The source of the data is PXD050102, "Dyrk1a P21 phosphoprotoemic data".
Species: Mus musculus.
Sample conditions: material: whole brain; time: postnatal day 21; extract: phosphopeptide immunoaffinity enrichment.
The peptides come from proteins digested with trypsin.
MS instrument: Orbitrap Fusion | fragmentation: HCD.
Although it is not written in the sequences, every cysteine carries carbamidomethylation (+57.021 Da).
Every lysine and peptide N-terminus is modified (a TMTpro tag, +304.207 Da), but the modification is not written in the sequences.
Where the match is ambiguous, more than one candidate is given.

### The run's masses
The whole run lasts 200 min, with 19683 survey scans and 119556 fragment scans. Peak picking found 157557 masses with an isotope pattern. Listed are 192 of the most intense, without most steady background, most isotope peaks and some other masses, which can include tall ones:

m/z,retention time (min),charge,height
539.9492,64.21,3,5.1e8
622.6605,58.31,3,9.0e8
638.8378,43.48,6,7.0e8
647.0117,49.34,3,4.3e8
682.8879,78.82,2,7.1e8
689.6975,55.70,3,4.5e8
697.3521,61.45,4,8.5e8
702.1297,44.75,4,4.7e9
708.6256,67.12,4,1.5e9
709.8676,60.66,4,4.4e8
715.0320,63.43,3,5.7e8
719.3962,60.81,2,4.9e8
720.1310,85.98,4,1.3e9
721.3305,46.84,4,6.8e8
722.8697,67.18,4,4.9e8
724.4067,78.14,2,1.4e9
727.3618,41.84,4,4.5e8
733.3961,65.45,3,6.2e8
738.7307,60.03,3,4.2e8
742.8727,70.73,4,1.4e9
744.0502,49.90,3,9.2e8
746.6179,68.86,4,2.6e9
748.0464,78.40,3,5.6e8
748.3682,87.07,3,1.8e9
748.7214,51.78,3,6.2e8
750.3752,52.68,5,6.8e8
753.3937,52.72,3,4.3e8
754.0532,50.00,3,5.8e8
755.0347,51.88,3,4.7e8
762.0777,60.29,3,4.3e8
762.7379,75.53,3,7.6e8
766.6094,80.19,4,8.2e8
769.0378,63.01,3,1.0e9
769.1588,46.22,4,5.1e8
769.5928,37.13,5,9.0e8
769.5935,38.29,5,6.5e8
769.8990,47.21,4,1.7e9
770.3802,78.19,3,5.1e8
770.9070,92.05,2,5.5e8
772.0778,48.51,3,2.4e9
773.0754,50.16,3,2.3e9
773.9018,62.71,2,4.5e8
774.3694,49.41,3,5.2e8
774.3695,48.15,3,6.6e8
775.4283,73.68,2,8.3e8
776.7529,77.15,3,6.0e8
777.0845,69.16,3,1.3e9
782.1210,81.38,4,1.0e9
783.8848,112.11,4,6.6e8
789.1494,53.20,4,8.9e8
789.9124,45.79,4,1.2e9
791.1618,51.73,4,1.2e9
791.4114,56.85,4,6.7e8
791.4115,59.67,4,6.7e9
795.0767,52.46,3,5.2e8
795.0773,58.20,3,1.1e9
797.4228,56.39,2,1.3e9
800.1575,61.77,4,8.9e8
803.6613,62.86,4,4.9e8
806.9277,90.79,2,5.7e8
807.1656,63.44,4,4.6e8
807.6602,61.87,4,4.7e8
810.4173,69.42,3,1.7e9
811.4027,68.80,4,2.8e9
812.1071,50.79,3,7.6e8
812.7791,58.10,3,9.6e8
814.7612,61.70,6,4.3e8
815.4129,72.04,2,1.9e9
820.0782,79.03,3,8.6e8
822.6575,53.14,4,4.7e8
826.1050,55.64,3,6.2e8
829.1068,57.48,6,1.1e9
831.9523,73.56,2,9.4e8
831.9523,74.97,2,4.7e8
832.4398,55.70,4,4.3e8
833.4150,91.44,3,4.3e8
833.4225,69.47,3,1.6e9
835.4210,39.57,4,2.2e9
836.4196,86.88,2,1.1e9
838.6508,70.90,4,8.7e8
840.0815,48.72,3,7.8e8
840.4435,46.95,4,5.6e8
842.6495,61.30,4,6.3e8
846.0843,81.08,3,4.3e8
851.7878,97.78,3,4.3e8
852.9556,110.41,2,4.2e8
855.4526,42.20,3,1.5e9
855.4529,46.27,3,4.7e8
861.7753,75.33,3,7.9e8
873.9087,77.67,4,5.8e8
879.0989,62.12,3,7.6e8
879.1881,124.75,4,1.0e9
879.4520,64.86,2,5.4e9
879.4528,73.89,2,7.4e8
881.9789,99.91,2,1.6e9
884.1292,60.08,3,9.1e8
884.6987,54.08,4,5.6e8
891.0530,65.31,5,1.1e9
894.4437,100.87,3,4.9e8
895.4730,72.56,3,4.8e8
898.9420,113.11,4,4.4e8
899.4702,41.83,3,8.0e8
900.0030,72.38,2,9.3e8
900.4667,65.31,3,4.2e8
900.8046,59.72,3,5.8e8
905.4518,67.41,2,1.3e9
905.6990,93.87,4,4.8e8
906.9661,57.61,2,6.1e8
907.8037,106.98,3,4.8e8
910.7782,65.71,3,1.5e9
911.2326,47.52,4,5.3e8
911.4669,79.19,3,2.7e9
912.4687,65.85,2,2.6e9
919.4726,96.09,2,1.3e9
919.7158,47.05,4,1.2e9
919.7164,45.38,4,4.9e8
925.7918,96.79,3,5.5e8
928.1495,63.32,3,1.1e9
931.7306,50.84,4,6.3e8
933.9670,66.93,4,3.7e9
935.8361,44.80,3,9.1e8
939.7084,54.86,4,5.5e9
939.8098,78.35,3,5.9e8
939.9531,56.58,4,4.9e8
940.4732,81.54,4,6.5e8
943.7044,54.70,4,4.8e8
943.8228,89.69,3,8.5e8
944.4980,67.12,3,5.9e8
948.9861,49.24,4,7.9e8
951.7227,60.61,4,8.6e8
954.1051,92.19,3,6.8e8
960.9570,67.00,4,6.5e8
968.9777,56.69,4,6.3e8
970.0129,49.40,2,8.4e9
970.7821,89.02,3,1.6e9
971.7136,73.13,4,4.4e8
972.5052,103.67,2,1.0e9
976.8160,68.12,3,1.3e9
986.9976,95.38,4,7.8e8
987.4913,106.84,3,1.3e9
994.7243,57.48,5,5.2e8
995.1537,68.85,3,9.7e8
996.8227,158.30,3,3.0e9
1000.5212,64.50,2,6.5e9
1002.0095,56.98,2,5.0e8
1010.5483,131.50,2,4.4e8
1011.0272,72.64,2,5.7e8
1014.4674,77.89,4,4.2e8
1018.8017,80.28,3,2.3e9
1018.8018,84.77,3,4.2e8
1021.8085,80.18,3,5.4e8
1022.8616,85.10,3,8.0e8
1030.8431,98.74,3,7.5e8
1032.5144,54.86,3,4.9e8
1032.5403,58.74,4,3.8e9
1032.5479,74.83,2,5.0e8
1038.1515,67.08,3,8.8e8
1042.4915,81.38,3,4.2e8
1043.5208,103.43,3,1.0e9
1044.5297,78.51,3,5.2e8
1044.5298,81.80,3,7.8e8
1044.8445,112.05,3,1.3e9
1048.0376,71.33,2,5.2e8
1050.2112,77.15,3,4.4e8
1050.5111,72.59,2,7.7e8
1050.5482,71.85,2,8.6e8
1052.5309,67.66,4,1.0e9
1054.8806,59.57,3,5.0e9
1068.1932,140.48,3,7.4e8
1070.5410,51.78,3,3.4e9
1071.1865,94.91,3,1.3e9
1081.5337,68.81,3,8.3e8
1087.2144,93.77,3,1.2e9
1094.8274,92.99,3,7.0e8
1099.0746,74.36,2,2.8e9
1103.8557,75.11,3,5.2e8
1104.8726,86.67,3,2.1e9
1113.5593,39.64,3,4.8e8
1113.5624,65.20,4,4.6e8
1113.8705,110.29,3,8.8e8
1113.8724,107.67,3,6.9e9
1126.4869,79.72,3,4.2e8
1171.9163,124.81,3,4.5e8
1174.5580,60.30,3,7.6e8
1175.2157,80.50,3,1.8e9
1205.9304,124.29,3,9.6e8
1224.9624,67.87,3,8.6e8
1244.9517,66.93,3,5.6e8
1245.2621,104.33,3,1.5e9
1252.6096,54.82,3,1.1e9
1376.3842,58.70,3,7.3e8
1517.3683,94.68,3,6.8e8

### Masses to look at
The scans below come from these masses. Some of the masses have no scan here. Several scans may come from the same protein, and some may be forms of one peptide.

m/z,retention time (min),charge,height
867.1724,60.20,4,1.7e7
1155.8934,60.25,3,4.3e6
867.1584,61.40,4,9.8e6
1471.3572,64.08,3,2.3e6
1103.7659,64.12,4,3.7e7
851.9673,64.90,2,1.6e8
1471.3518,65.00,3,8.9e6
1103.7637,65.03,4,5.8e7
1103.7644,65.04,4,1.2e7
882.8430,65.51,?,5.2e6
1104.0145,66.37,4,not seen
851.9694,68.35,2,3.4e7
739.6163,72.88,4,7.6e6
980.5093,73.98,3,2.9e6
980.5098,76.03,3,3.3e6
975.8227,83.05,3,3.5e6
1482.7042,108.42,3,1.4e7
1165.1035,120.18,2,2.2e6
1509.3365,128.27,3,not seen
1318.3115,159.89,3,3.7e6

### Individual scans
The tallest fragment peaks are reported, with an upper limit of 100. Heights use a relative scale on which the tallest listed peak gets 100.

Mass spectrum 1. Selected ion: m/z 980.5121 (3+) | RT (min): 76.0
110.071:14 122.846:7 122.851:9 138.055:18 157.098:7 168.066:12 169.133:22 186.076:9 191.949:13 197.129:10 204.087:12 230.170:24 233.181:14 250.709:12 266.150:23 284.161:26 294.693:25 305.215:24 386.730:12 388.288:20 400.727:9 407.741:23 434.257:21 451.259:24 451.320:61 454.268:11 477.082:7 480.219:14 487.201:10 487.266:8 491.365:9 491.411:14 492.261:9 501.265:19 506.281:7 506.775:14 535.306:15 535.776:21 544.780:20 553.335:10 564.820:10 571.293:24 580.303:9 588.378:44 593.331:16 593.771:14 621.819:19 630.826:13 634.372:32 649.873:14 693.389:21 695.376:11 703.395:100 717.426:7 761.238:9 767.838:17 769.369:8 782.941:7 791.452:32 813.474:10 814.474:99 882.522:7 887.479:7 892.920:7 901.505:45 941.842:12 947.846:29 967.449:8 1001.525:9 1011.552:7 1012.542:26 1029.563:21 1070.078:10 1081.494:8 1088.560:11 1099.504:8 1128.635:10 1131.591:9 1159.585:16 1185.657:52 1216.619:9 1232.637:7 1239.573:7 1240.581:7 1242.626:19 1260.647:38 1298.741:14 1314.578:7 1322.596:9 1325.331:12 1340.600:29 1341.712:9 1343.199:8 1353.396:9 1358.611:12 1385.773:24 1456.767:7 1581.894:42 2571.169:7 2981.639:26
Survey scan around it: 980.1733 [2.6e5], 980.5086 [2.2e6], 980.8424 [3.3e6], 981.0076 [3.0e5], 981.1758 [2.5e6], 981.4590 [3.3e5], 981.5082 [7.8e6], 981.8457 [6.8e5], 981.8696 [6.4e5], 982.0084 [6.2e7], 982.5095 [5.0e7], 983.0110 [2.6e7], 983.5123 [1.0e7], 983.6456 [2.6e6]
Match: ETVS[Phospho]PSNSATPVSLGVQSPEHK [99%]
Peak identities:
110.071  immonium H
157.098  internal GV
169.133  internal PV-28
197.129  internal PV
266.150  internal PVS-18
284.161  internal PVS
294.693  y2^2
305.215  whole tag
407.741  y4^2
434.257  b1
451.259  y5^2
451.320  y1
454.268  internal PVSLG
506.281  y6-18^2
506.775  y6-17^2
535.306  b2
553.335  internal PVSLGV
564.820  y7^2
588.378  y2
593.331  y8^2
634.372  b3
649.873  y9^2
693.389  y10^2
703.395  b4-98
717.426  y3
782.941  y12-17^2
791.452  y12^2
814.474  y4
887.479  b6-98
901.505  y5
947.846  parent-98^3
967.449  b6-18
1001.525  b7-98
1011.552  y6-18
1012.542  y6-17
1029.563  y6
1070.078  y18^2
1081.494  b7-18
1088.560  b8-98
1099.504  b7
1128.635  y7
1159.585  b9-98
1185.657  y8
1260.647  b10-98
1298.741  y9
1340.600  b10-18
1358.611  b10
1385.773  y10
1456.767  b12-98
1581.894  y12

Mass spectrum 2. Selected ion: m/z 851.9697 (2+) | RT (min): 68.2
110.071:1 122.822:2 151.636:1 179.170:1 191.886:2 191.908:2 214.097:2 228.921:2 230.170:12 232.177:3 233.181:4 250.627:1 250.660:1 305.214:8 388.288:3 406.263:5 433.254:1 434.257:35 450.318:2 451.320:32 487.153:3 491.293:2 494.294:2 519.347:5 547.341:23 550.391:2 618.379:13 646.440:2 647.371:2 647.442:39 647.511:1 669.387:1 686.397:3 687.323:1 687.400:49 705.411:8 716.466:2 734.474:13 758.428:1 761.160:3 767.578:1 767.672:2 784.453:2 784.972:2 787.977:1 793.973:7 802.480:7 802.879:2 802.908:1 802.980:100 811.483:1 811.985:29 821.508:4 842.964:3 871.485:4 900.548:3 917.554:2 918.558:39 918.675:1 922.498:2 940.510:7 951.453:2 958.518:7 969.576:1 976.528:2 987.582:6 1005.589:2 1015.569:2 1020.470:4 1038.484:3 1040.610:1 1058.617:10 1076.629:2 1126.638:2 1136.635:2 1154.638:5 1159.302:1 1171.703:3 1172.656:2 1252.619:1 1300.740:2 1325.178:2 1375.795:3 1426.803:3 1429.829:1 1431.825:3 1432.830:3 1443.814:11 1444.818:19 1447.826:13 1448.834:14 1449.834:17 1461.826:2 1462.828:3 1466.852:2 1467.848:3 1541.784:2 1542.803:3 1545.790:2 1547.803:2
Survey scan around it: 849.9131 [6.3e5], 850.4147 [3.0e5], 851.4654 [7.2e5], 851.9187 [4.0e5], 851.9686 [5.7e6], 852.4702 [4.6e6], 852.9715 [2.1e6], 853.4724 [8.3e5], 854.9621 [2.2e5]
Match: EIAS[Phospho]PSSPVK [99%]
Peak identities:
305.214  whole tag
406.263  a1
434.257  b1
451.320  y1
494.294  y7-98^2
519.347  a2
547.341  b2
550.391  y2
618.379  b3
647.442  y3
687.400  b4-98
716.466  y4-18
734.474  y4
784.453  b5-98
802.980  parent-98^2
821.508  y5
842.964  parent-18^2
871.485  b6-98
900.548  y6-18
918.558  y6
951.453  b6-18
958.518  b7-98
987.582  y7-98
1038.484  b7-18
1058.617  y8-98
1154.638  b9-98
1171.703  y9-98
1252.619  b9

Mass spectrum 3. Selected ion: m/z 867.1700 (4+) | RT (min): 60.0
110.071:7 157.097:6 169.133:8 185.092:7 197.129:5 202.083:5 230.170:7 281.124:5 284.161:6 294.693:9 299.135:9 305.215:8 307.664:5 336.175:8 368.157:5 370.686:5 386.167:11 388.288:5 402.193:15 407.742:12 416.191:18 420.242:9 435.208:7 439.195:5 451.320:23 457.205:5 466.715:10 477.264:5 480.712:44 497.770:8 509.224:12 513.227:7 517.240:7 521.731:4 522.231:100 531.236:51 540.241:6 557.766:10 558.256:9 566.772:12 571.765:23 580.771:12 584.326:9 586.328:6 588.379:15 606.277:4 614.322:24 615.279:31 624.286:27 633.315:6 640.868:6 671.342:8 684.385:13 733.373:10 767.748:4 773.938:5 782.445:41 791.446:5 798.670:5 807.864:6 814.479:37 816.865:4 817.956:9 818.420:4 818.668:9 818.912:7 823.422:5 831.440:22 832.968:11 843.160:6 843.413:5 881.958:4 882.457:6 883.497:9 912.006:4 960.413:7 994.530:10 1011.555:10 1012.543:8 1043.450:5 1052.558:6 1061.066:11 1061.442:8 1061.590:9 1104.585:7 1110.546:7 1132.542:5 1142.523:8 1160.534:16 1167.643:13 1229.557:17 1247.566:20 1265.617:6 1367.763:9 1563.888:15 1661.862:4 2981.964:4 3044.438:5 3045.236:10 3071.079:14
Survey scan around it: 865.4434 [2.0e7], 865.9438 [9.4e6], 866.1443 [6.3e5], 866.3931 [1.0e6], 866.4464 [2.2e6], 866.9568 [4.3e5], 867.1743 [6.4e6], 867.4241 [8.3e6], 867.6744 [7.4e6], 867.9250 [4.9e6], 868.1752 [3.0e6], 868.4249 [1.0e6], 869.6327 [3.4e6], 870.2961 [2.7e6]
Against scan 1, this peptide measures about 526.14 Da heavier. Shared peaks include that scan's y1, y2, y2^2, y4 and y4^2. Shifted by that mass: that scan's b1 to 960.413 (b6 here), b3 to 1160.534 (b8 here).
Match: DGHGCETVSPSNSATPVSLGVQS[Phospho]PEHK [99%]
Peak identities:
110.071  immonium H
157.097  internal GV
169.133  internal PV-28
185.092  internal SP
197.129  internal PV
202.083  internal SN
281.124  internal PSN-18
284.161  internal VSP
294.693  y2^2
299.135  internal PSN
305.215  whole tag
307.664  b3^2
336.175  b4^2
386.167  internal SPSN
407.742  y4^2
416.191  b5^2
420.242  b1
451.320  y1
457.205  internal PSNSA
477.264  b2
480.712  b6^2
522.231  b7-18^2
531.236  b7^2
558.256  internal PSNSAT
571.765  b8-18^2
580.771  b8^2
584.326  y8-98^2
586.328  a3
588.379  y2
614.322  b3
615.279  b9-18^2
624.286  b9^2
633.315  y8^2
640.868  y9-98^2
671.342  b4
684.385  y10-98^2
733.373  y10^2
782.445  y12-98^2
807.864  b13-18^2
814.479  y4
816.865  b13^2
831.440  y12^2
832.968  y13-98^2
881.958  y13^2
882.457  y13^2 13C
883.497  y5-98
912.006  y15-98^2
960.413  b6
1011.555  y6-98
1012.543  y17-98^2
1043.450  b7-18
1061.066  y18-98^2
1104.585  y19-98^2
1132.542  a8
1142.523  b8-18
1160.534  b8
1167.643  y8-98
1229.557  b9-18
1247.566  b9
1265.617  y8
1367.763  y10-98
1563.888  y12-98
1661.862  y12

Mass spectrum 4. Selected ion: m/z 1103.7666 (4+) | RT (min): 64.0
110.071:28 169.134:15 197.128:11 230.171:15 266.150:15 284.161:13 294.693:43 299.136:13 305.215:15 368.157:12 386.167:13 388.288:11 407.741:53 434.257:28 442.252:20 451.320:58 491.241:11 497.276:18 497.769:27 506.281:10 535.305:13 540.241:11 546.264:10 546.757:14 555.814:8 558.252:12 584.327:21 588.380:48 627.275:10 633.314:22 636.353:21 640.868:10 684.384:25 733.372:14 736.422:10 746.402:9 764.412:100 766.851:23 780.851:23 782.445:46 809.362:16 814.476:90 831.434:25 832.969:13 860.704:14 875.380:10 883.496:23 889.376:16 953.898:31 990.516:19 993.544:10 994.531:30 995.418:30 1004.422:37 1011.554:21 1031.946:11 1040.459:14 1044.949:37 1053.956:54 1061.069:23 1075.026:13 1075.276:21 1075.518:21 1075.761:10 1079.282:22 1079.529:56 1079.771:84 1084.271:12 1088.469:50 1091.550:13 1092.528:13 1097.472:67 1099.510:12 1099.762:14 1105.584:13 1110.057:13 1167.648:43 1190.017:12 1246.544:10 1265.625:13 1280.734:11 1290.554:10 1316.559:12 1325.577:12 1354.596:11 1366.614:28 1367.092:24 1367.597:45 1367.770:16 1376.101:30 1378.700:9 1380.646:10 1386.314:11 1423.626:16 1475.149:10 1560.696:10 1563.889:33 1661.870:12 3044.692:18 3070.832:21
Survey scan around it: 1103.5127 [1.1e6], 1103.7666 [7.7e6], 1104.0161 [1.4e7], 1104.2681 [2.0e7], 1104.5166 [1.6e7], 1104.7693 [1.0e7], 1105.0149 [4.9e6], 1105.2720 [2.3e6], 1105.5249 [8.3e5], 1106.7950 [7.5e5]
Against scan 3, this peptide measures about 946.39 Da heavier. Recurring here: that scan's y2^2, y4, y4^2, y8, y8^2, y10^2, y12 and y12^2. Moved by the same mass, divided by the ion's charge: that scan's b1 to 1366.614 (b9 here), b2 to 1423.626 (b10 here), b3 to 1560.696 (b11 here), b3^2 to 780.851 (b11^2 here), b4^2 to 809.362 (b12^2 here).
Match: ETTQPETCDGHGCETVSPSNSATPVSLGVQS[Phospho]PEHK [99%]
Peak identities:
110.071  immonium H
169.134  internal PV-28
197.128  internal PV
266.150  internal VSP-18
284.161  internal VSP
294.693  y2^2
299.136  internal PSN
305.215  whole tag
386.167  internal SPSN
407.741  y4^2
434.257  b1
442.252  y5-98^2
451.320  y1
491.241  y5^2
506.281  y6-98^2
535.305  b2
546.264  y6-18^2
546.757  y6-17^2
555.814  y7-98^2
558.252  internal PSNSAT
584.327  y8-98^2
588.380  y2
633.314  y8^2
636.353  b3
640.868  y9-98^2
684.384  y10-98^2
733.372  y10^2
736.422  a4
746.402  b4-18
764.412  b4
780.851  b11^2
782.445  y12-98^2
809.362  b12^2
814.476  y4
831.434  y12^2
832.969  y13-98^2
883.496  y5-98
889.376  b13^2
953.898  b14^2
990.516  b6
995.418  b15-18^2
1004.422  b15^2
1011.554  y6-98
1044.949  b16-18^2
1053.956  b16^2
1061.069  y18-98^2
1088.469  b17-18^2
1091.550  b7
1097.472  b17^2
1099.510  parent-17^4
1099.762  parent-17^4 13C
1110.057  y18^2
1167.648  y8-98
1246.544  b20^2
1265.625  y8
1280.734  y9-98
1316.559  b22-18^2
1325.577  b22^2
1366.614  b9
1367.092  b23-18^2
1367.597  b23-18^2 13C
1367.770  y10-98
1376.101  b23^2
1378.700  y9
1423.626  b10
1560.696  b11
1563.889  y12-98
1661.870  y12

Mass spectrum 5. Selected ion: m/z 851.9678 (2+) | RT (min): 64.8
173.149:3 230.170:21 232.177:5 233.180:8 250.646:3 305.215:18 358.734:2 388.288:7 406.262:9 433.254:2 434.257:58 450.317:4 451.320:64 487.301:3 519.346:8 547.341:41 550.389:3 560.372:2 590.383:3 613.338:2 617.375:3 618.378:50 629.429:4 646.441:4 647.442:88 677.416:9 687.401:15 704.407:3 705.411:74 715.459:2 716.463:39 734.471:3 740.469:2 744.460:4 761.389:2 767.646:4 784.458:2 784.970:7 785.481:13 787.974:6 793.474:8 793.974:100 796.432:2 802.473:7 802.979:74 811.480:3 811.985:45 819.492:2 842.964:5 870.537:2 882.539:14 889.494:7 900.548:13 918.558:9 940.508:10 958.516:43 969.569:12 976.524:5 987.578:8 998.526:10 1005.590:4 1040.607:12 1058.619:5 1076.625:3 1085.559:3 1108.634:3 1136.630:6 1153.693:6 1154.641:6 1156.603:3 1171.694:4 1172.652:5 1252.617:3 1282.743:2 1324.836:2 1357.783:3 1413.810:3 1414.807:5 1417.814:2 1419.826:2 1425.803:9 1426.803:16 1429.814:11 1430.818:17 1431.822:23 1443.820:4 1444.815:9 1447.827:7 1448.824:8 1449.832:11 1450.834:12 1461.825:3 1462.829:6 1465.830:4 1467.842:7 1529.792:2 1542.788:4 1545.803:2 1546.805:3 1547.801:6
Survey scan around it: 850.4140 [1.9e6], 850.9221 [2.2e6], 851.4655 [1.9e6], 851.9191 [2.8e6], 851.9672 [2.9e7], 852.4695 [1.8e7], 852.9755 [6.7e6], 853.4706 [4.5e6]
Same precursor as scan 2, but 3 min earlier. A modification may sit on another residue here, which would move the fragments between the two sites. Recurring here: scan 2's b1, b2, b3, b9, y1, y2 and y3.
Match: EIASPSS[Phospho]PVK [99%]
Peak identities:
305.215  whole tag
406.262  a1
434.257  b1
451.320  y1
519.346  a2
547.341  b2
550.389  y2
590.383  a3
618.378  b3
629.429  y3-18
647.442  y3
677.416  a4
687.401  b4-18
705.411  b4
716.463  y4-98
784.458  b5-18
796.432  y4-18
802.979  parent-98^2
842.964  parent-18^2
889.494  b6
900.548  y6-98
958.516  b7-98
987.578  y7-98
998.526  y6
1058.619  y8-98
1085.559  y7
1154.641  b9-98
1156.603  y8
1171.694  y9-98
1252.617  b9

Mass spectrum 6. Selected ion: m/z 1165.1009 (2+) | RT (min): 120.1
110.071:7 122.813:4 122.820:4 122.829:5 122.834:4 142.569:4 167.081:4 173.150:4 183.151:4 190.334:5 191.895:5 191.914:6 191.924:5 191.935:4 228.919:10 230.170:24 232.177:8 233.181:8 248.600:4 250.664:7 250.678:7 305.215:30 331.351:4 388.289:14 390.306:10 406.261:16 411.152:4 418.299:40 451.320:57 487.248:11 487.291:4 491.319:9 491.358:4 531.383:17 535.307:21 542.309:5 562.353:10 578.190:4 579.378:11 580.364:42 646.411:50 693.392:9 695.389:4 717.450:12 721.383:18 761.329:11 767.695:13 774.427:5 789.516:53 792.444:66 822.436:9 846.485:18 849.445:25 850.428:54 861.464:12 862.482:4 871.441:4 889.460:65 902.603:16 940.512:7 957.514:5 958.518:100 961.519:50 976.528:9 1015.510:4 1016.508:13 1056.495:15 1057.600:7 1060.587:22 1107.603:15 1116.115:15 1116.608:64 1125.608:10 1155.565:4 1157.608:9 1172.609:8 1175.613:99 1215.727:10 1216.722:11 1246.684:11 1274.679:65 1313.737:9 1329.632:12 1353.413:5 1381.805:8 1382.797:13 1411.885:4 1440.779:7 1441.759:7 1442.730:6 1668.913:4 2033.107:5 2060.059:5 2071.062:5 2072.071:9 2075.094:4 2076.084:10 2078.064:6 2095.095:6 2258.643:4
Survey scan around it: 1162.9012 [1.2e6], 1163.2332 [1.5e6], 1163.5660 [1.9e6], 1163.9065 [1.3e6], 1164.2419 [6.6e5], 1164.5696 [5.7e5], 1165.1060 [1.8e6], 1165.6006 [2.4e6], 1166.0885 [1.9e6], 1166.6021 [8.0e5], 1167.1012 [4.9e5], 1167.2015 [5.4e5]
Match: TEWQ[Deamidated]PS[Phospho]PTDIPLQK [90%]
Peak identities:
305.215  whole tag
406.261  b1
451.320  y1
535.307  b2
562.353  y2-17
578.190  internal PS[Phospho]PTD
579.378  y2
693.392  a3
721.383  b3
789.516  y4
822.436  a4
850.428  b4
902.603  y5
1016.508  b6-98
1116.115  parent-98^2
1215.727  y8
1216.722  y8 13C
1329.632  b9-98
1381.805  y10-98
1382.797  y10-98 13C

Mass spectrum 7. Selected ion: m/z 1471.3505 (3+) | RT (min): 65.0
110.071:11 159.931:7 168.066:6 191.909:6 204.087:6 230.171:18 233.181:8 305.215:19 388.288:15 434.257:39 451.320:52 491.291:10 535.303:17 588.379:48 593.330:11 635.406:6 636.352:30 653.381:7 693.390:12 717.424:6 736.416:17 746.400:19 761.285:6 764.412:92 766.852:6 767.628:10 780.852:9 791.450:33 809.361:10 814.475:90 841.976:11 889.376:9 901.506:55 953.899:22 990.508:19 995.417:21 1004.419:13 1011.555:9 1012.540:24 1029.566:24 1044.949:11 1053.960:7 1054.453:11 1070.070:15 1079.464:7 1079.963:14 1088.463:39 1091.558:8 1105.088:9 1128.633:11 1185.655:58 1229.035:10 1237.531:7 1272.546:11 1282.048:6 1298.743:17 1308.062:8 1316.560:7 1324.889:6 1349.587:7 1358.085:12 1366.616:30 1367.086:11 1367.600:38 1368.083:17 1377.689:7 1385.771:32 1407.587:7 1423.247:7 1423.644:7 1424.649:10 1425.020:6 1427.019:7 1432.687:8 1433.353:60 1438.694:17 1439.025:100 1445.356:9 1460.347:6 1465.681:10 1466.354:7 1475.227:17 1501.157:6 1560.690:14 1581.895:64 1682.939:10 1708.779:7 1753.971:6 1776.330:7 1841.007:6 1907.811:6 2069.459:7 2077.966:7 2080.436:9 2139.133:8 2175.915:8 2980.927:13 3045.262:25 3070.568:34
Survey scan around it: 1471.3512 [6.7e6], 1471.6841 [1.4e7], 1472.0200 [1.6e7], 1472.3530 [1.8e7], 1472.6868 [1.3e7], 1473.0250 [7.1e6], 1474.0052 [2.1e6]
The same neutral mass as scan 4, at another charge. A modification may sit on another residue here, which would move the fragments between the two sites. Recurring here: scan 4's b12^2, b13^2, b14^2, b15^2, b16^2, y1, y2 and y4.
Match: ETTQPETCDGHGCETVS[Phospho]PSNSATPVSLGVQSPEHK [95%]
Peak identities:
110.071  immonium H
305.215  whole tag
434.257  b1
451.320  y1
535.303  b2
588.379  y2
593.330  y8^2
636.352  b3
693.390  y10^2
717.424  y3
736.416  a4
746.400  b4-18
764.412  b4
780.852  b11^2
791.450  y12^2
809.361  b12^2
814.475  y4
841.976  y13^2
889.376  b13^2
901.506  y5
953.899  b14^2
990.508  b6
995.417  b15-18^2
1004.419  b15^2
1011.555  y6-18
1012.540  y6-17
1029.566  y6
1044.949  b16-18^2
1053.960  b16^2
1054.453  b16^2 13C
1070.070  y18^2
1088.463  b17-98^2
1091.558  b7
1128.633  y7
1185.655  y8
1237.531  b20-98^2
1298.743  y9
1316.560  b22-98^2
1349.587  b9-17
1366.616  b9
1367.086  b23-98^2
1377.689  y24-98^2
1385.771  y10
1423.644  b10
1424.649  b10 13C
1438.694  parent-98^3
1465.681  parent-17^3
1560.690  b11
1581.895  y12
1682.939  y13
1753.971  y14
1841.007  y15
2139.133  y18
2175.915  b17-98

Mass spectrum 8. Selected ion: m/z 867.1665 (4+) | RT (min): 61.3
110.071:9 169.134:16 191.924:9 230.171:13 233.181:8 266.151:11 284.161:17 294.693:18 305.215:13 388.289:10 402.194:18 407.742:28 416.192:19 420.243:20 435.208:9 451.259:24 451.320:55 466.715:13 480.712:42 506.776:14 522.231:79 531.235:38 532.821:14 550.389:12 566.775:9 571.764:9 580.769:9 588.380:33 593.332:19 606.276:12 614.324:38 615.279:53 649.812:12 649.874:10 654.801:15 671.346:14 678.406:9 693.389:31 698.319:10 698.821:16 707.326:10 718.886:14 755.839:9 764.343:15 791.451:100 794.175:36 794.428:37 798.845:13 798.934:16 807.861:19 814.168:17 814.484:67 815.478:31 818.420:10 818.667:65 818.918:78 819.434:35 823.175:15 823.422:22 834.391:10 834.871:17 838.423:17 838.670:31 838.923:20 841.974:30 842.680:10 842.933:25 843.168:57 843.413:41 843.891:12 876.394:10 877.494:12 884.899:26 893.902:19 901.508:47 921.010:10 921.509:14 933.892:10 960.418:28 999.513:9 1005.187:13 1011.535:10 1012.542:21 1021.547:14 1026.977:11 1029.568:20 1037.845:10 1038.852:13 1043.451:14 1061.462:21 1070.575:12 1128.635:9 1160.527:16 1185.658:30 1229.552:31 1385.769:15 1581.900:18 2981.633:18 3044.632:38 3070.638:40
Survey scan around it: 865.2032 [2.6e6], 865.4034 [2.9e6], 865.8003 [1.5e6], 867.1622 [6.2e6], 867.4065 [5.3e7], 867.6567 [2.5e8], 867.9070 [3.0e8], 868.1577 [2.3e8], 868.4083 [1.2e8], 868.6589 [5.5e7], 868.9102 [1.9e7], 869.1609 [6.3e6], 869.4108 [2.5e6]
The same precursor as scan 3. A modification may sit on another residue here, which would move the fragments between the two sites. Shared peaks include scan 3's b6^2, b7^2, b8, b8^2, y1, y2, y2^2 and y4^2.
Match: DGHGCETVS[Phospho]PSNSATPVSLGVQSPEHK [99%]
Peak identities:
110.071  immonium H
266.151  internal PVS-18
284.161  internal PVS
294.693  y2^2
305.215  whole tag
407.742  y4^2
416.192  b5^2
420.243  b1
451.259  y5^2
451.320  y1
480.712  b6^2
506.776  y6-17^2
522.231  b7-18^2
531.235  b7^2
571.764  b8-18^2
580.769  b8^2
588.380  y2
593.332  y8^2
614.324  b3
615.279  b9-98^2
649.874  y9^2
671.346  b4
693.389  y10^2
707.326  b11-98^2
764.343  b12-98^2
791.451  y12^2
807.861  b13-98^2
841.974  y13^2
842.680  parent-98^4
842.933  parent-98^4 13C
877.494  y14^2
893.902  b15-98^2
901.508  y5
921.010  y15^2
921.509  y15^2 13C
933.892  b15-18^2
960.418  b6
1012.542  y6-17
1021.547  y17^2
1029.568  y6
1043.451  b7-18
1061.462  b7
1128.635  y7
1160.527  b8
1185.658  y8
1229.552  b9-98
1385.769  y10
1581.900  y12

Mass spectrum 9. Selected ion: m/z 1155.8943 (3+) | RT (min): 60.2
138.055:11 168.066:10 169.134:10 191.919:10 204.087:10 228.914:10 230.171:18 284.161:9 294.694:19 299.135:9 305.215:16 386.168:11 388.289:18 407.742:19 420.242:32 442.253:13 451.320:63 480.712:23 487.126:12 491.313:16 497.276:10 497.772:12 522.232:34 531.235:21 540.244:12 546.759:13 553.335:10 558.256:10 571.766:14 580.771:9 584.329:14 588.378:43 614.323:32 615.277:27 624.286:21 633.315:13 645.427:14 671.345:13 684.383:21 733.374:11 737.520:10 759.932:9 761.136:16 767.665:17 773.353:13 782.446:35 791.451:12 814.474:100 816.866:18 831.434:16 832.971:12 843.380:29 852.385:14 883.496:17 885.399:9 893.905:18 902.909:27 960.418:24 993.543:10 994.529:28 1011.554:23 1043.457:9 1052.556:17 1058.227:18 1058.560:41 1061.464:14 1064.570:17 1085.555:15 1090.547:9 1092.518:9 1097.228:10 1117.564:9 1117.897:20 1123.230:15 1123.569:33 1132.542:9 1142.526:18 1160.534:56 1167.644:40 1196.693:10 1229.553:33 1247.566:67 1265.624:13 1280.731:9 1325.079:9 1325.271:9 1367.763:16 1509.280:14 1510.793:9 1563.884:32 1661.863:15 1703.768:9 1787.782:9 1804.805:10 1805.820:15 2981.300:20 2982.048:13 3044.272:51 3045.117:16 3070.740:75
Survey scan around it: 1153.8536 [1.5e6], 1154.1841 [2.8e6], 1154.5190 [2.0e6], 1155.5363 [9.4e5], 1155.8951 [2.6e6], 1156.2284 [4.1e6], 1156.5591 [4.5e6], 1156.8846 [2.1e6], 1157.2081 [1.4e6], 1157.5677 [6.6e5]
The same neutral mass as scan 3, in a different charge state and at about the same time. Shared peaks include that scan's y2^2, y4, y4^2, y8, y8^2, y10^2, y12 and y12^2.
Match: DGHGCETVSPSNSATPVSLGVQS[Phospho]PEHK [99%]
Peak identities:
284.161  internal VSP
294.694  y2^2
299.135  internal PSN
305.215  whole tag
386.168  internal SPSN
407.742  y4^2
420.242  b1
442.253  y5-98^2
451.320  y1
480.712  b6^2
522.232  b7-18^2
531.235  b7^2
546.759  y6-17^2
553.335  internal PVSLGV
558.256  internal PSNSAT
571.766  b8-18^2
580.771  b8^2
584.329  y8-98^2
588.378  y2
614.323  b3
615.277  b9-18^2
624.286  b9^2
633.315  y8^2
671.345  b4
684.383  y10-98^2
733.374  y10^2
773.353  b12^2
782.446  y12-98^2
814.474  y4
816.866  b13^2
831.434  y12^2
832.971  y13-98^2
843.380  b14-18^2
852.385  b14^2
883.496  y5-98
893.905  b15-18^2
902.909  b15^2
960.418  b6
1011.554  y6-98
1043.457  b7-18
1061.464  b7
1123.230  parent-98^3
1123.569  parent-98^3 13C
1132.542  a8
1142.526  b8-18
1160.534  b8
1167.644  y8-98
1229.553  b9-18
1247.566  b9
1265.624  y8
1280.731  y9-98
1367.763  y10-98
1563.884  y12-98
1661.863  y12
1703.768  b14
1787.782  b15-17
1804.805  b15
1805.820  b15 13C

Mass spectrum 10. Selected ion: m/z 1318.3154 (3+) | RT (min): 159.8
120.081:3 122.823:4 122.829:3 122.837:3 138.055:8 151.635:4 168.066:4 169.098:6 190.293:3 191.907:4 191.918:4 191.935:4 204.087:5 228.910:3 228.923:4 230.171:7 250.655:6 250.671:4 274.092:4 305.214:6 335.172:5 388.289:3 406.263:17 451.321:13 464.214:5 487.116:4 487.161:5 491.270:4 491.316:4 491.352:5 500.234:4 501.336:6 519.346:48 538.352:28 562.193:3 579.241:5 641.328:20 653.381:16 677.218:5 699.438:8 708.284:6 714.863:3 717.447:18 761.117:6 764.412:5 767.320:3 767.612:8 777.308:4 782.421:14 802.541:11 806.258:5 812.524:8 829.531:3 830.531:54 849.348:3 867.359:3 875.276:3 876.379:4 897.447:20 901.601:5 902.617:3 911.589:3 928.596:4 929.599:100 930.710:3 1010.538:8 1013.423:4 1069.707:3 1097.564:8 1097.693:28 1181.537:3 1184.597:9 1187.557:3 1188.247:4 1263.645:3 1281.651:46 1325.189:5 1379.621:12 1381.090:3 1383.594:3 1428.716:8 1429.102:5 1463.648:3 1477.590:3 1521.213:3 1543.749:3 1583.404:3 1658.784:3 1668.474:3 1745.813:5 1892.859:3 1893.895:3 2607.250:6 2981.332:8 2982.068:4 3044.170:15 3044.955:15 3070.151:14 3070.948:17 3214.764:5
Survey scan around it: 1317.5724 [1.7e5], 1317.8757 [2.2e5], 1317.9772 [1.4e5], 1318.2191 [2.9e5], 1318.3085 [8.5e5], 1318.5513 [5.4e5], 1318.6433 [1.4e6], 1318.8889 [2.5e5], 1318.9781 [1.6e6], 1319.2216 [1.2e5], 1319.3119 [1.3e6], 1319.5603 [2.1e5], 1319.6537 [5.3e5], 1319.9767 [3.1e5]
Match: TLPTLVPAPPS[Phospho]AEDESAFSDDFPSSLDEDSK [45%]; TLPTLVPAPPSAEDES[Phospho]AFSDDFPSSLDEDSK [40%]
Peak identities for the first candidate:
120.081  immonium F
169.098  internal PA
305.214  whole tag
406.263  b1
451.321  y1
491.352  a2
500.234  internal PSSLD
501.336  b2-18
519.346  b2
538.352  y2
562.193  internal PPS[Phospho]AE
641.328  y9^2
653.381  y3
677.218  internal PPS[Phospho]AED
699.438  b4-18
714.863  y10^2
717.447  b4
764.412  y4-18
782.421  y4
802.541  a5
812.524  b5-18
830.531  b5
897.447  y5
901.601  a6
911.589  b6-18
929.599  b6
1010.538  y6
1097.564  y7
1097.693  b8
1184.597  y8
1263.645  y9-18
1281.651  y9
1379.621  y23-98^2
1428.716  y10
1463.648  y25-98^2
1543.749  y11
1658.784  y12
1745.813  y13
1892.859  y14

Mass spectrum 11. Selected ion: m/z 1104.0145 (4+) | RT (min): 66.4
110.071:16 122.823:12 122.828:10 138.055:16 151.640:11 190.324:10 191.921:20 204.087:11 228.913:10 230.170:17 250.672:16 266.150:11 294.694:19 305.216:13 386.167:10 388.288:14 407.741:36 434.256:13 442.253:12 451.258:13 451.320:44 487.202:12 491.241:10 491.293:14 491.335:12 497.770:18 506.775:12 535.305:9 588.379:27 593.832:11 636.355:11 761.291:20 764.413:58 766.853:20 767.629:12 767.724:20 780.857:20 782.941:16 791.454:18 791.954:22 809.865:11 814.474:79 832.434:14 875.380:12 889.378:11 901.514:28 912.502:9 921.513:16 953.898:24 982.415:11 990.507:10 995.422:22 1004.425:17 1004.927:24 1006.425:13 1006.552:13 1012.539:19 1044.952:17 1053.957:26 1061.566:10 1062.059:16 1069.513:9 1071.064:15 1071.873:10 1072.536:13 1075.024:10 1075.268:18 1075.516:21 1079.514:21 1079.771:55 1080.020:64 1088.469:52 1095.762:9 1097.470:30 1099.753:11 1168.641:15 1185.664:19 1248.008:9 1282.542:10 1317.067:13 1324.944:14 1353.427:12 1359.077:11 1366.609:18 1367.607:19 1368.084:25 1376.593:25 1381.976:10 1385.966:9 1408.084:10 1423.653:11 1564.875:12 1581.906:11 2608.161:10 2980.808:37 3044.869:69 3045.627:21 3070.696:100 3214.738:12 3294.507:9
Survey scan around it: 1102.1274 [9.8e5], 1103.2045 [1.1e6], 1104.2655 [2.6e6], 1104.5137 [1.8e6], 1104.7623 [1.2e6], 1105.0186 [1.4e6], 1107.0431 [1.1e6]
Match: ETTQPETCDGHGCETVSPS[Phospho]N[Deamidated]SATPVSLGVQSPEHK [40%]; ETTQPETCDGHGCETVS[Phospho]PSNSATPVSLGVQSPEHK as its M+1 isotope [35%]; ETTQPETCDGHGCETVSPSNSAT[Phospho]PVSLGVQSPEHK as its M+1 isotope [5%]
Peak identities for the first candidate:
110.071  immonium H
294.694  y2^2
305.216  whole tag
407.741  y4^2
434.256  b1
442.253  y5-18^2
451.258  y5^2
451.320  y1
506.775  y6-17^2
535.305  b2
588.379  y2
636.355  b3
764.413  b4
780.857  b11^2
782.941  y12-17^2
791.454  y12^2
791.954  y12^2 13C
814.474  y4
889.378  b13^2
901.514  y5
912.502  y15-17^2
953.898  b14^2
990.507  b6
995.422  b15-18^2
1004.425  b15^2
1004.927  b15^2 13C
1012.539  y6-17
1044.952  b16-18^2
1053.957  b16^2
1061.566  y18-98^2
1062.059  y18-98^2 13C
1079.514  parent-98^4
1079.771  parent-98^4 13C
1080.020  parent-98^4 13C2
1088.469  b17-18^2
1097.470  b17^2
1099.753  parent-17^4
1168.641  y8-17
1185.664  y8
1317.067  b22-98^2
1366.609  b9
1367.607  b9 13C
1423.653  b10
1564.875  y12-17
1581.906  y12

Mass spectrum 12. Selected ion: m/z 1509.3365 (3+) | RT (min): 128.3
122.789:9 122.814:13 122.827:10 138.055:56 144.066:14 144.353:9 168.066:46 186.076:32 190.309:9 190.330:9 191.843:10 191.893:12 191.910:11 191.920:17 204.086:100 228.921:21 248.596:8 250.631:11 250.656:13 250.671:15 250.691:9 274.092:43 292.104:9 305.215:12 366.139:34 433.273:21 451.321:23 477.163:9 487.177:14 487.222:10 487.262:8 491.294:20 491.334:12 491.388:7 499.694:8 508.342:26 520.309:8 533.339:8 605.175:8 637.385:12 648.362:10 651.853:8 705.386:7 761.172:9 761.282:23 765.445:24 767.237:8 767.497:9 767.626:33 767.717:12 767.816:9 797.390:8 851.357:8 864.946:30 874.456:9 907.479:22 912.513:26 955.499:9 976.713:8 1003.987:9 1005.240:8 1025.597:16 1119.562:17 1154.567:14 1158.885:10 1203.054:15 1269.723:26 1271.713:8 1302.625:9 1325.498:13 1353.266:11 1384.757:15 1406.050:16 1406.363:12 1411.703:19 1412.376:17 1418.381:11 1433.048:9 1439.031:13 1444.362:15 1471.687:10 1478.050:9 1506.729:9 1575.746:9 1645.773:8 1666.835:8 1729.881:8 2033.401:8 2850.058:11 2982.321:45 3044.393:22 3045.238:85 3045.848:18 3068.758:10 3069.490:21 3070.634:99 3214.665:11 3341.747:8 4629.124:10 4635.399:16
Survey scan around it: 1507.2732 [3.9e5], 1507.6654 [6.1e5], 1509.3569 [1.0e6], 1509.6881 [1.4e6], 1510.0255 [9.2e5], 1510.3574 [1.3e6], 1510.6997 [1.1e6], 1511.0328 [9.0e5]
Match: QSQGTTPDTT[Phospho]PARTPT[Phospho]EEGT[Phospho]PTSEQNPFLFQEGK [15%]; QSQGTTPDTTPART[Phospho]PT[Phospho]EEGT[Phospho]PTSEQNPFLFQEGK [10%]; QSQGTTPDTT[Phospho]PARTPT[Phospho]EEGTPTS[Phospho]EQNPFLFQEGK [5%]; QSQGTTPDTT[Phospho]PART[Phospho]PTEEGT[Phospho]PTSEQNPFLFQEGK [5%]
Peak identities for the first candidate:
305.215  whole tag
433.273  b1
451.321  y1
508.342  y2
520.309  b2
637.385  y3
648.362  b3
705.386  b4
765.445  y4
864.946  b14-98^2
907.479  b6
912.513  y5
1003.987  b16-98^2
1025.597  y6
1119.562  b8
1203.054  y18-17^2
1269.723  y8

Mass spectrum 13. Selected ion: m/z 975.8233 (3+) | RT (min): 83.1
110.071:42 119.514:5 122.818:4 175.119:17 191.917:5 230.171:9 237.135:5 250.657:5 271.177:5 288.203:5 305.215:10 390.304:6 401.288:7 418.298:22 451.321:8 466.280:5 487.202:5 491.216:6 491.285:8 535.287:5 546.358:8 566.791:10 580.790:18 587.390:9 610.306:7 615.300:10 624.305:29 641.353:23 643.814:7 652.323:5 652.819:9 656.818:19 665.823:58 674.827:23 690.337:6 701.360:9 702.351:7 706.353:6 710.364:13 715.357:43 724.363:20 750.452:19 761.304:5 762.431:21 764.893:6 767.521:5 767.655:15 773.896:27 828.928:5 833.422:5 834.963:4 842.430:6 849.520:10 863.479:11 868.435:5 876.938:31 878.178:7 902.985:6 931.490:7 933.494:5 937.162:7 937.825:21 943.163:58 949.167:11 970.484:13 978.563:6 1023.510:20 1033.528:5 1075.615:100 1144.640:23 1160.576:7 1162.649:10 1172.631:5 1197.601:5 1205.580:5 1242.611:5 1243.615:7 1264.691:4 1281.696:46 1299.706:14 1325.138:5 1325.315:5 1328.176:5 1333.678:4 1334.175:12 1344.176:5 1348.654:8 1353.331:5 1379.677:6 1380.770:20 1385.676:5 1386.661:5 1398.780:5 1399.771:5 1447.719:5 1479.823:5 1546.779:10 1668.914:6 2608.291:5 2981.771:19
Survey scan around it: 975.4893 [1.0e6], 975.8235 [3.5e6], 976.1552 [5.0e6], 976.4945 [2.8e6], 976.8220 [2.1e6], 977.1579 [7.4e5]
Match: IQTDTCHSTVVHS[Phospho]PEVYSVIIR [99%]
Peak identities:
110.071  immonium H
175.119  y1
237.135  internal VH
271.177  y2-17
288.203  y2
305.215  whole tag
390.304  a1
401.288  y3
418.298  b1
546.358  b2
580.790  b7^2
587.390  y5
615.300  b8-18^2
624.305  b8^2
641.353  y11-98^2
665.823  b9-18^2
674.827  b9^2
690.337  y11^2
715.357  b10-18^2
724.363  b10^2
750.452  y6
762.431  b4
764.893  b11-18^2
773.896  b11^2
833.422  b12-18^2
842.430  b12^2
849.520  y7
863.479  b5
876.938  b13-98^2
902.985  y16-98^2
943.163  parent-98^3
978.563  y8
1023.510  b6
1033.528  y18-98^2
1075.615  y9
1144.640  y10-98
1160.576  b7
1242.611  y10
1243.615  y10 13C
1281.696  y11-98
1348.654  b9
1379.677  y11
1380.770  y12-98
1447.719  b10
1479.823  y13-98
1546.779  b11

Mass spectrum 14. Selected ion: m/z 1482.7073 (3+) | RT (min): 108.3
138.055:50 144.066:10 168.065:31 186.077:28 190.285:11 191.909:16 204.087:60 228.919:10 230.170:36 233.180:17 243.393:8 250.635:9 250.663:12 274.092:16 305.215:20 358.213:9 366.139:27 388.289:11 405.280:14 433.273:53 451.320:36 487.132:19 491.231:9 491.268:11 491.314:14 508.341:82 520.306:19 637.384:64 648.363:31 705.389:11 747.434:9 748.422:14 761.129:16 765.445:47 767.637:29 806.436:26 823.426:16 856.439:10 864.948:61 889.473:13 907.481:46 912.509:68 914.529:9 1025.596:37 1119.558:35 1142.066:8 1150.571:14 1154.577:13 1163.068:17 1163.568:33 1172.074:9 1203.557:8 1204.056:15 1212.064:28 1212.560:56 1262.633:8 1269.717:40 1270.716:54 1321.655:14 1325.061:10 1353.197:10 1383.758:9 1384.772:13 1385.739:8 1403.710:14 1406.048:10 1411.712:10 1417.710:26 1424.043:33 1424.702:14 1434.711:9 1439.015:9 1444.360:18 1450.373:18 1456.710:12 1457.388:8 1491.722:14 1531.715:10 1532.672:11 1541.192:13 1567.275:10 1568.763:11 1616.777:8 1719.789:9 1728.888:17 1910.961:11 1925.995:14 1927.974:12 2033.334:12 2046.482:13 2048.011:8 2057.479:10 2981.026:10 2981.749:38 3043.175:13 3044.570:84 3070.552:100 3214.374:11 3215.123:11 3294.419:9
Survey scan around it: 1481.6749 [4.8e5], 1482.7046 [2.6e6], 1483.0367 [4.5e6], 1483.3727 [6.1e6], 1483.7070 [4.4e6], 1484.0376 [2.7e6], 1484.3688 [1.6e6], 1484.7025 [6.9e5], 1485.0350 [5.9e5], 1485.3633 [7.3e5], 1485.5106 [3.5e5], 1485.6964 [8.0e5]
Match: QSQGTTPDTTPART[Phospho]PTEEGT[Phospho]PTSEQNPFLFQEGK [75%]; QSQGTTPDTTPART[Phospho]PT[Phospho]EEGTPTSEQNPFLFQEGK [10%]; QSQGTTPDTTPART[Phospho]PTEEGTPTS[Phospho]EQNPFLFQEGK [5%]
Peak identities for the first candidate:
305.215  whole tag
358.213  internal PFL
405.280  a1
433.273  b1
451.320  y1
491.314  y2-17
508.341  y2
520.306  b2
637.384  y3
648.363  b3
705.389  b4
747.434  y4-18
748.422  y4-17
765.445  y4
806.436  b5
823.426  b13^2
864.948  b14-98^2
889.473  b6-18
907.481  b6
912.509  y5
1025.596  y6
1119.558  b8
1212.064  b20-98^2
1212.560  b20-98^2 13C
1269.717  y8
1270.716  y8 13C
1321.655  b10
1383.758  y9
1384.772  y9 13C
1728.888  b14-98
1925.995  y14

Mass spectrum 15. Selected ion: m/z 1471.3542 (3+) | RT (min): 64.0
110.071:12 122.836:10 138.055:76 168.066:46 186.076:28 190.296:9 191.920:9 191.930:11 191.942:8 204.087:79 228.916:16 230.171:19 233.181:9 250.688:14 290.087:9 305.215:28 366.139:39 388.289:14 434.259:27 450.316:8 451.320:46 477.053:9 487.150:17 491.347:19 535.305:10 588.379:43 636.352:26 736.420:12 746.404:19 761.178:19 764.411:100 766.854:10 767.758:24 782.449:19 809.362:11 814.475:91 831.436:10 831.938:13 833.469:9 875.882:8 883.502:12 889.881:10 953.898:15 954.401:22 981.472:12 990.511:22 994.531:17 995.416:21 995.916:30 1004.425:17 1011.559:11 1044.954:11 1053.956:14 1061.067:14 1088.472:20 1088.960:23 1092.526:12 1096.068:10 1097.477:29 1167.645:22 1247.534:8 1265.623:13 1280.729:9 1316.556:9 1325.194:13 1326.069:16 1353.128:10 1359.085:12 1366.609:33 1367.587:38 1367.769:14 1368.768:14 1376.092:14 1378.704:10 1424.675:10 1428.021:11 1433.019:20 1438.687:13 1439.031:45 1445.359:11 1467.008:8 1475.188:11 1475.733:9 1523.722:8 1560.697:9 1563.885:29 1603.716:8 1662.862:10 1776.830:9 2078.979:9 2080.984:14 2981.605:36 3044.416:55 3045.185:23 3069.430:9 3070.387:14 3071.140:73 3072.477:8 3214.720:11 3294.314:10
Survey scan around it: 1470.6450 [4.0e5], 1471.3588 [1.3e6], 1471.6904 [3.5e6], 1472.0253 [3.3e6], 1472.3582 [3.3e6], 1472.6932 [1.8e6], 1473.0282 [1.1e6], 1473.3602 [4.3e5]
The same neutral mass as scan 4, at another charge and at about the same time. Shared peaks include that scan's b17^2, b23^2, y1, y2, y4, y8, y9 and y12^2.
Match: ETTQPETCDGHGCETVSPSNSATPVSLGVQS[Phospho]PEHK [99%]
Peak identities:
110.071  immonium H
305.215  whole tag
434.259  b1
451.320  y1
535.305  b2
588.379  y2
636.352  b3
736.420  a4
746.404  b4-18
764.411  b4
782.449  y12-98^2
809.362  b12^2
814.475  y4
831.436  y12^2
831.938  y12^2 13C
883.502  y5-98
953.898  b14^2
954.401  b14^2 13C
981.472  y5
990.511  b6
995.416  b15-18^2
995.916  b15-17^2
1004.425  b15^2
1011.559  y6-98
1044.954  b16-18^2
1053.956  b16^2
1061.067  y18-98^2
1088.472  b17-18^2
1088.960  b17-17^2
1097.477  b17^2
1167.645  y8-98
1265.623  y8
1280.729  y9-98
1316.556  b22-18^2
1366.609  b9
1367.587  b23-17^2
1367.769  y10-98
1368.768  y10-98 13C
1376.092  b23^2
1378.704  y9
1438.687  parent-98^3
1439.031  parent-98^3 13C
1523.722  y26^2
1560.697  b11
1563.885  y12-98

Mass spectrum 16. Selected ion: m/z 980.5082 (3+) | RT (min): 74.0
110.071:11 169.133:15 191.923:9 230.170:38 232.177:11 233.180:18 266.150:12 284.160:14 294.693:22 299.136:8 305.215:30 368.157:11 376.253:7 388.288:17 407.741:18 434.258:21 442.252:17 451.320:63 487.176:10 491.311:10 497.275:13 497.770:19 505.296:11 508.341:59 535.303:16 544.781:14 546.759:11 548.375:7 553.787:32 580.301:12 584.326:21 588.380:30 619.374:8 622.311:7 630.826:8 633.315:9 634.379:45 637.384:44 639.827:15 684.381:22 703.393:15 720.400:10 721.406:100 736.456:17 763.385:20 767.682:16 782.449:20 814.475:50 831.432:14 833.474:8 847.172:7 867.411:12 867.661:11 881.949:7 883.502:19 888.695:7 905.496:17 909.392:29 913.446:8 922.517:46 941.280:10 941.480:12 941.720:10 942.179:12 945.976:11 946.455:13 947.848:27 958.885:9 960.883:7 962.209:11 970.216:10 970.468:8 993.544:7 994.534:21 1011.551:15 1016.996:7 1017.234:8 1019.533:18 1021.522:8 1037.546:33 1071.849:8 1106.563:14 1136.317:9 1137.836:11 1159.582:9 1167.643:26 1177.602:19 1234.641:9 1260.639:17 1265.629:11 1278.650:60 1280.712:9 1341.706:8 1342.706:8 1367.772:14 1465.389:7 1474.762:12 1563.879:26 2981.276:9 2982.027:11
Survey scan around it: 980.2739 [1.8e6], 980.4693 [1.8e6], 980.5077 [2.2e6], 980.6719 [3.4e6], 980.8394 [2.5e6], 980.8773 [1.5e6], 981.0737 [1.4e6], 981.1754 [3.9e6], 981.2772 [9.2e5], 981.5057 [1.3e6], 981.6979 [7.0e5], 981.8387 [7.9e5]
Same precursor as scan 1, but 2 min earlier. A modification may sit on another residue here, which would move the fragments between the two sites. The peaks in common include scan 1's b1, b2, b3, y1, y2, y2^2, y4 and y4^2.
Match: ETVSPSNSATPVSLGVQS[Phospho]PEHK [99%]
Peak identities:
110.071  immonium H
266.150  internal VSP-18
284.160  internal VSP
294.693  y2^2
299.136  internal PSN
305.215  whole tag
407.741  y4^2
434.258  b1
442.252  y5-98^2
451.320  y1
535.303  b2
546.759  y6-17^2
584.326  y8-98^2
588.380  y2
633.315  y8^2
634.379  b3
684.381  y10-98^2
703.393  b4-18
721.406  b4
782.449  y12-98^2
814.475  y4
831.432  y12^2
881.949  y13^2
883.502  y5-98
905.496  b6
947.848  parent-98^3
1011.551  y6-98
1019.533  b7
1106.563  b8
1159.582  b9-18
1167.643  y8-98
1177.602  b9
1260.639  b10-18
1265.629  y8
1278.650  b10
1367.772  y10-98
1474.762  b12
1563.879  y12-98

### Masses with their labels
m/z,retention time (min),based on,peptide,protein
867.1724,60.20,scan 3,DGHGCETVSPSNSATPVSLGVQS[Phospho]PEHK,Ank2
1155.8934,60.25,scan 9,DGHGCETVSPSNSATPVSLGVQS[Phospho]PEHK,Ank2
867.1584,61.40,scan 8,DGHGCETVS[Phospho]PSNSATPVSLGVQSPEHK,Ank2
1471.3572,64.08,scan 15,ETTQPETCDGHGCETVSPSNSATPVSLGVQS[Phospho]PEHK,Ank2
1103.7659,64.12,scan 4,ETTQPETCDGHGCETVSPSNSATPVSLGVQS[Phospho]PEHK,Ank2
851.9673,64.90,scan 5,EIASPSS[Phospho]PVK,Ank2
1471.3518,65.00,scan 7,ETTQPETCDGHGCETVS[Phospho]PSNSATPVSLGVQSPEHK,Ank2
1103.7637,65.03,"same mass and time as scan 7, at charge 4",ETTQPETCDGHGCETVS[Phospho]PSNSATPVSLGVQSPEHK,Ank2
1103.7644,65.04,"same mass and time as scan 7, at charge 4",ETTQPETCDGHGCETVS[Phospho]PSNSATPVSLGVQSPEHK,Ank2
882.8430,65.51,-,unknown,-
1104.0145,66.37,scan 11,ETTQPETCDGHGCETVSPS[Phospho]N[Deamidated]SATPVSLGVQSPEHK (only a guess),"Ank2, if the peptide is right"
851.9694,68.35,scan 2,EIAS[Phospho]PSSPVK,Ank2
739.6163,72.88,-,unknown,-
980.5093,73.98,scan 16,ETVSPSNSATPVSLGVQS[Phospho]PEHK,Ank2
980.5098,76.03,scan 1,ETVS[Phospho]PSNSATPVSLGVQSPEHK,Ank2
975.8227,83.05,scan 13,IQTDTCHSTVVHS[Phospho]PEVYSVIIR,Ank2
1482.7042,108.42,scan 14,QSQGTTPDTTPART[Phospho]PTEEGT[Phospho]PTSEQNPFLFQEGK (site uncertain),Ank2
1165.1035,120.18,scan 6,TEWQ[Deamidated]PS[Phospho]PTDIPLQK,Ank2
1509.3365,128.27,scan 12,QSQGTTPDTT[Phospho]PARTPT[Phospho]EEGT[Phospho]PTSEQNPFLFQEGK (only a guess),"Ank2, if the peptide is right"
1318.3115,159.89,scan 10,TLPTLVPAPPS[Phospho]AEDESAFSDDFPSSLDEDSK (site uncertain),Ank2

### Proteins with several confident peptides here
- Scans 1, 2, 3, 4, 5, 6, 7, 8, 9, 10, 13, 14, 15 and 16: 8 peptides of Ankyrin-2 (Ank2, Q8C8R3). These scans cover residues 2725-2759, 2821-2830, 2901-2922, 3031-3064, 3261-3291 and 3310-3323 of its 3898 residues. Scans 11 and 12 may belong here too.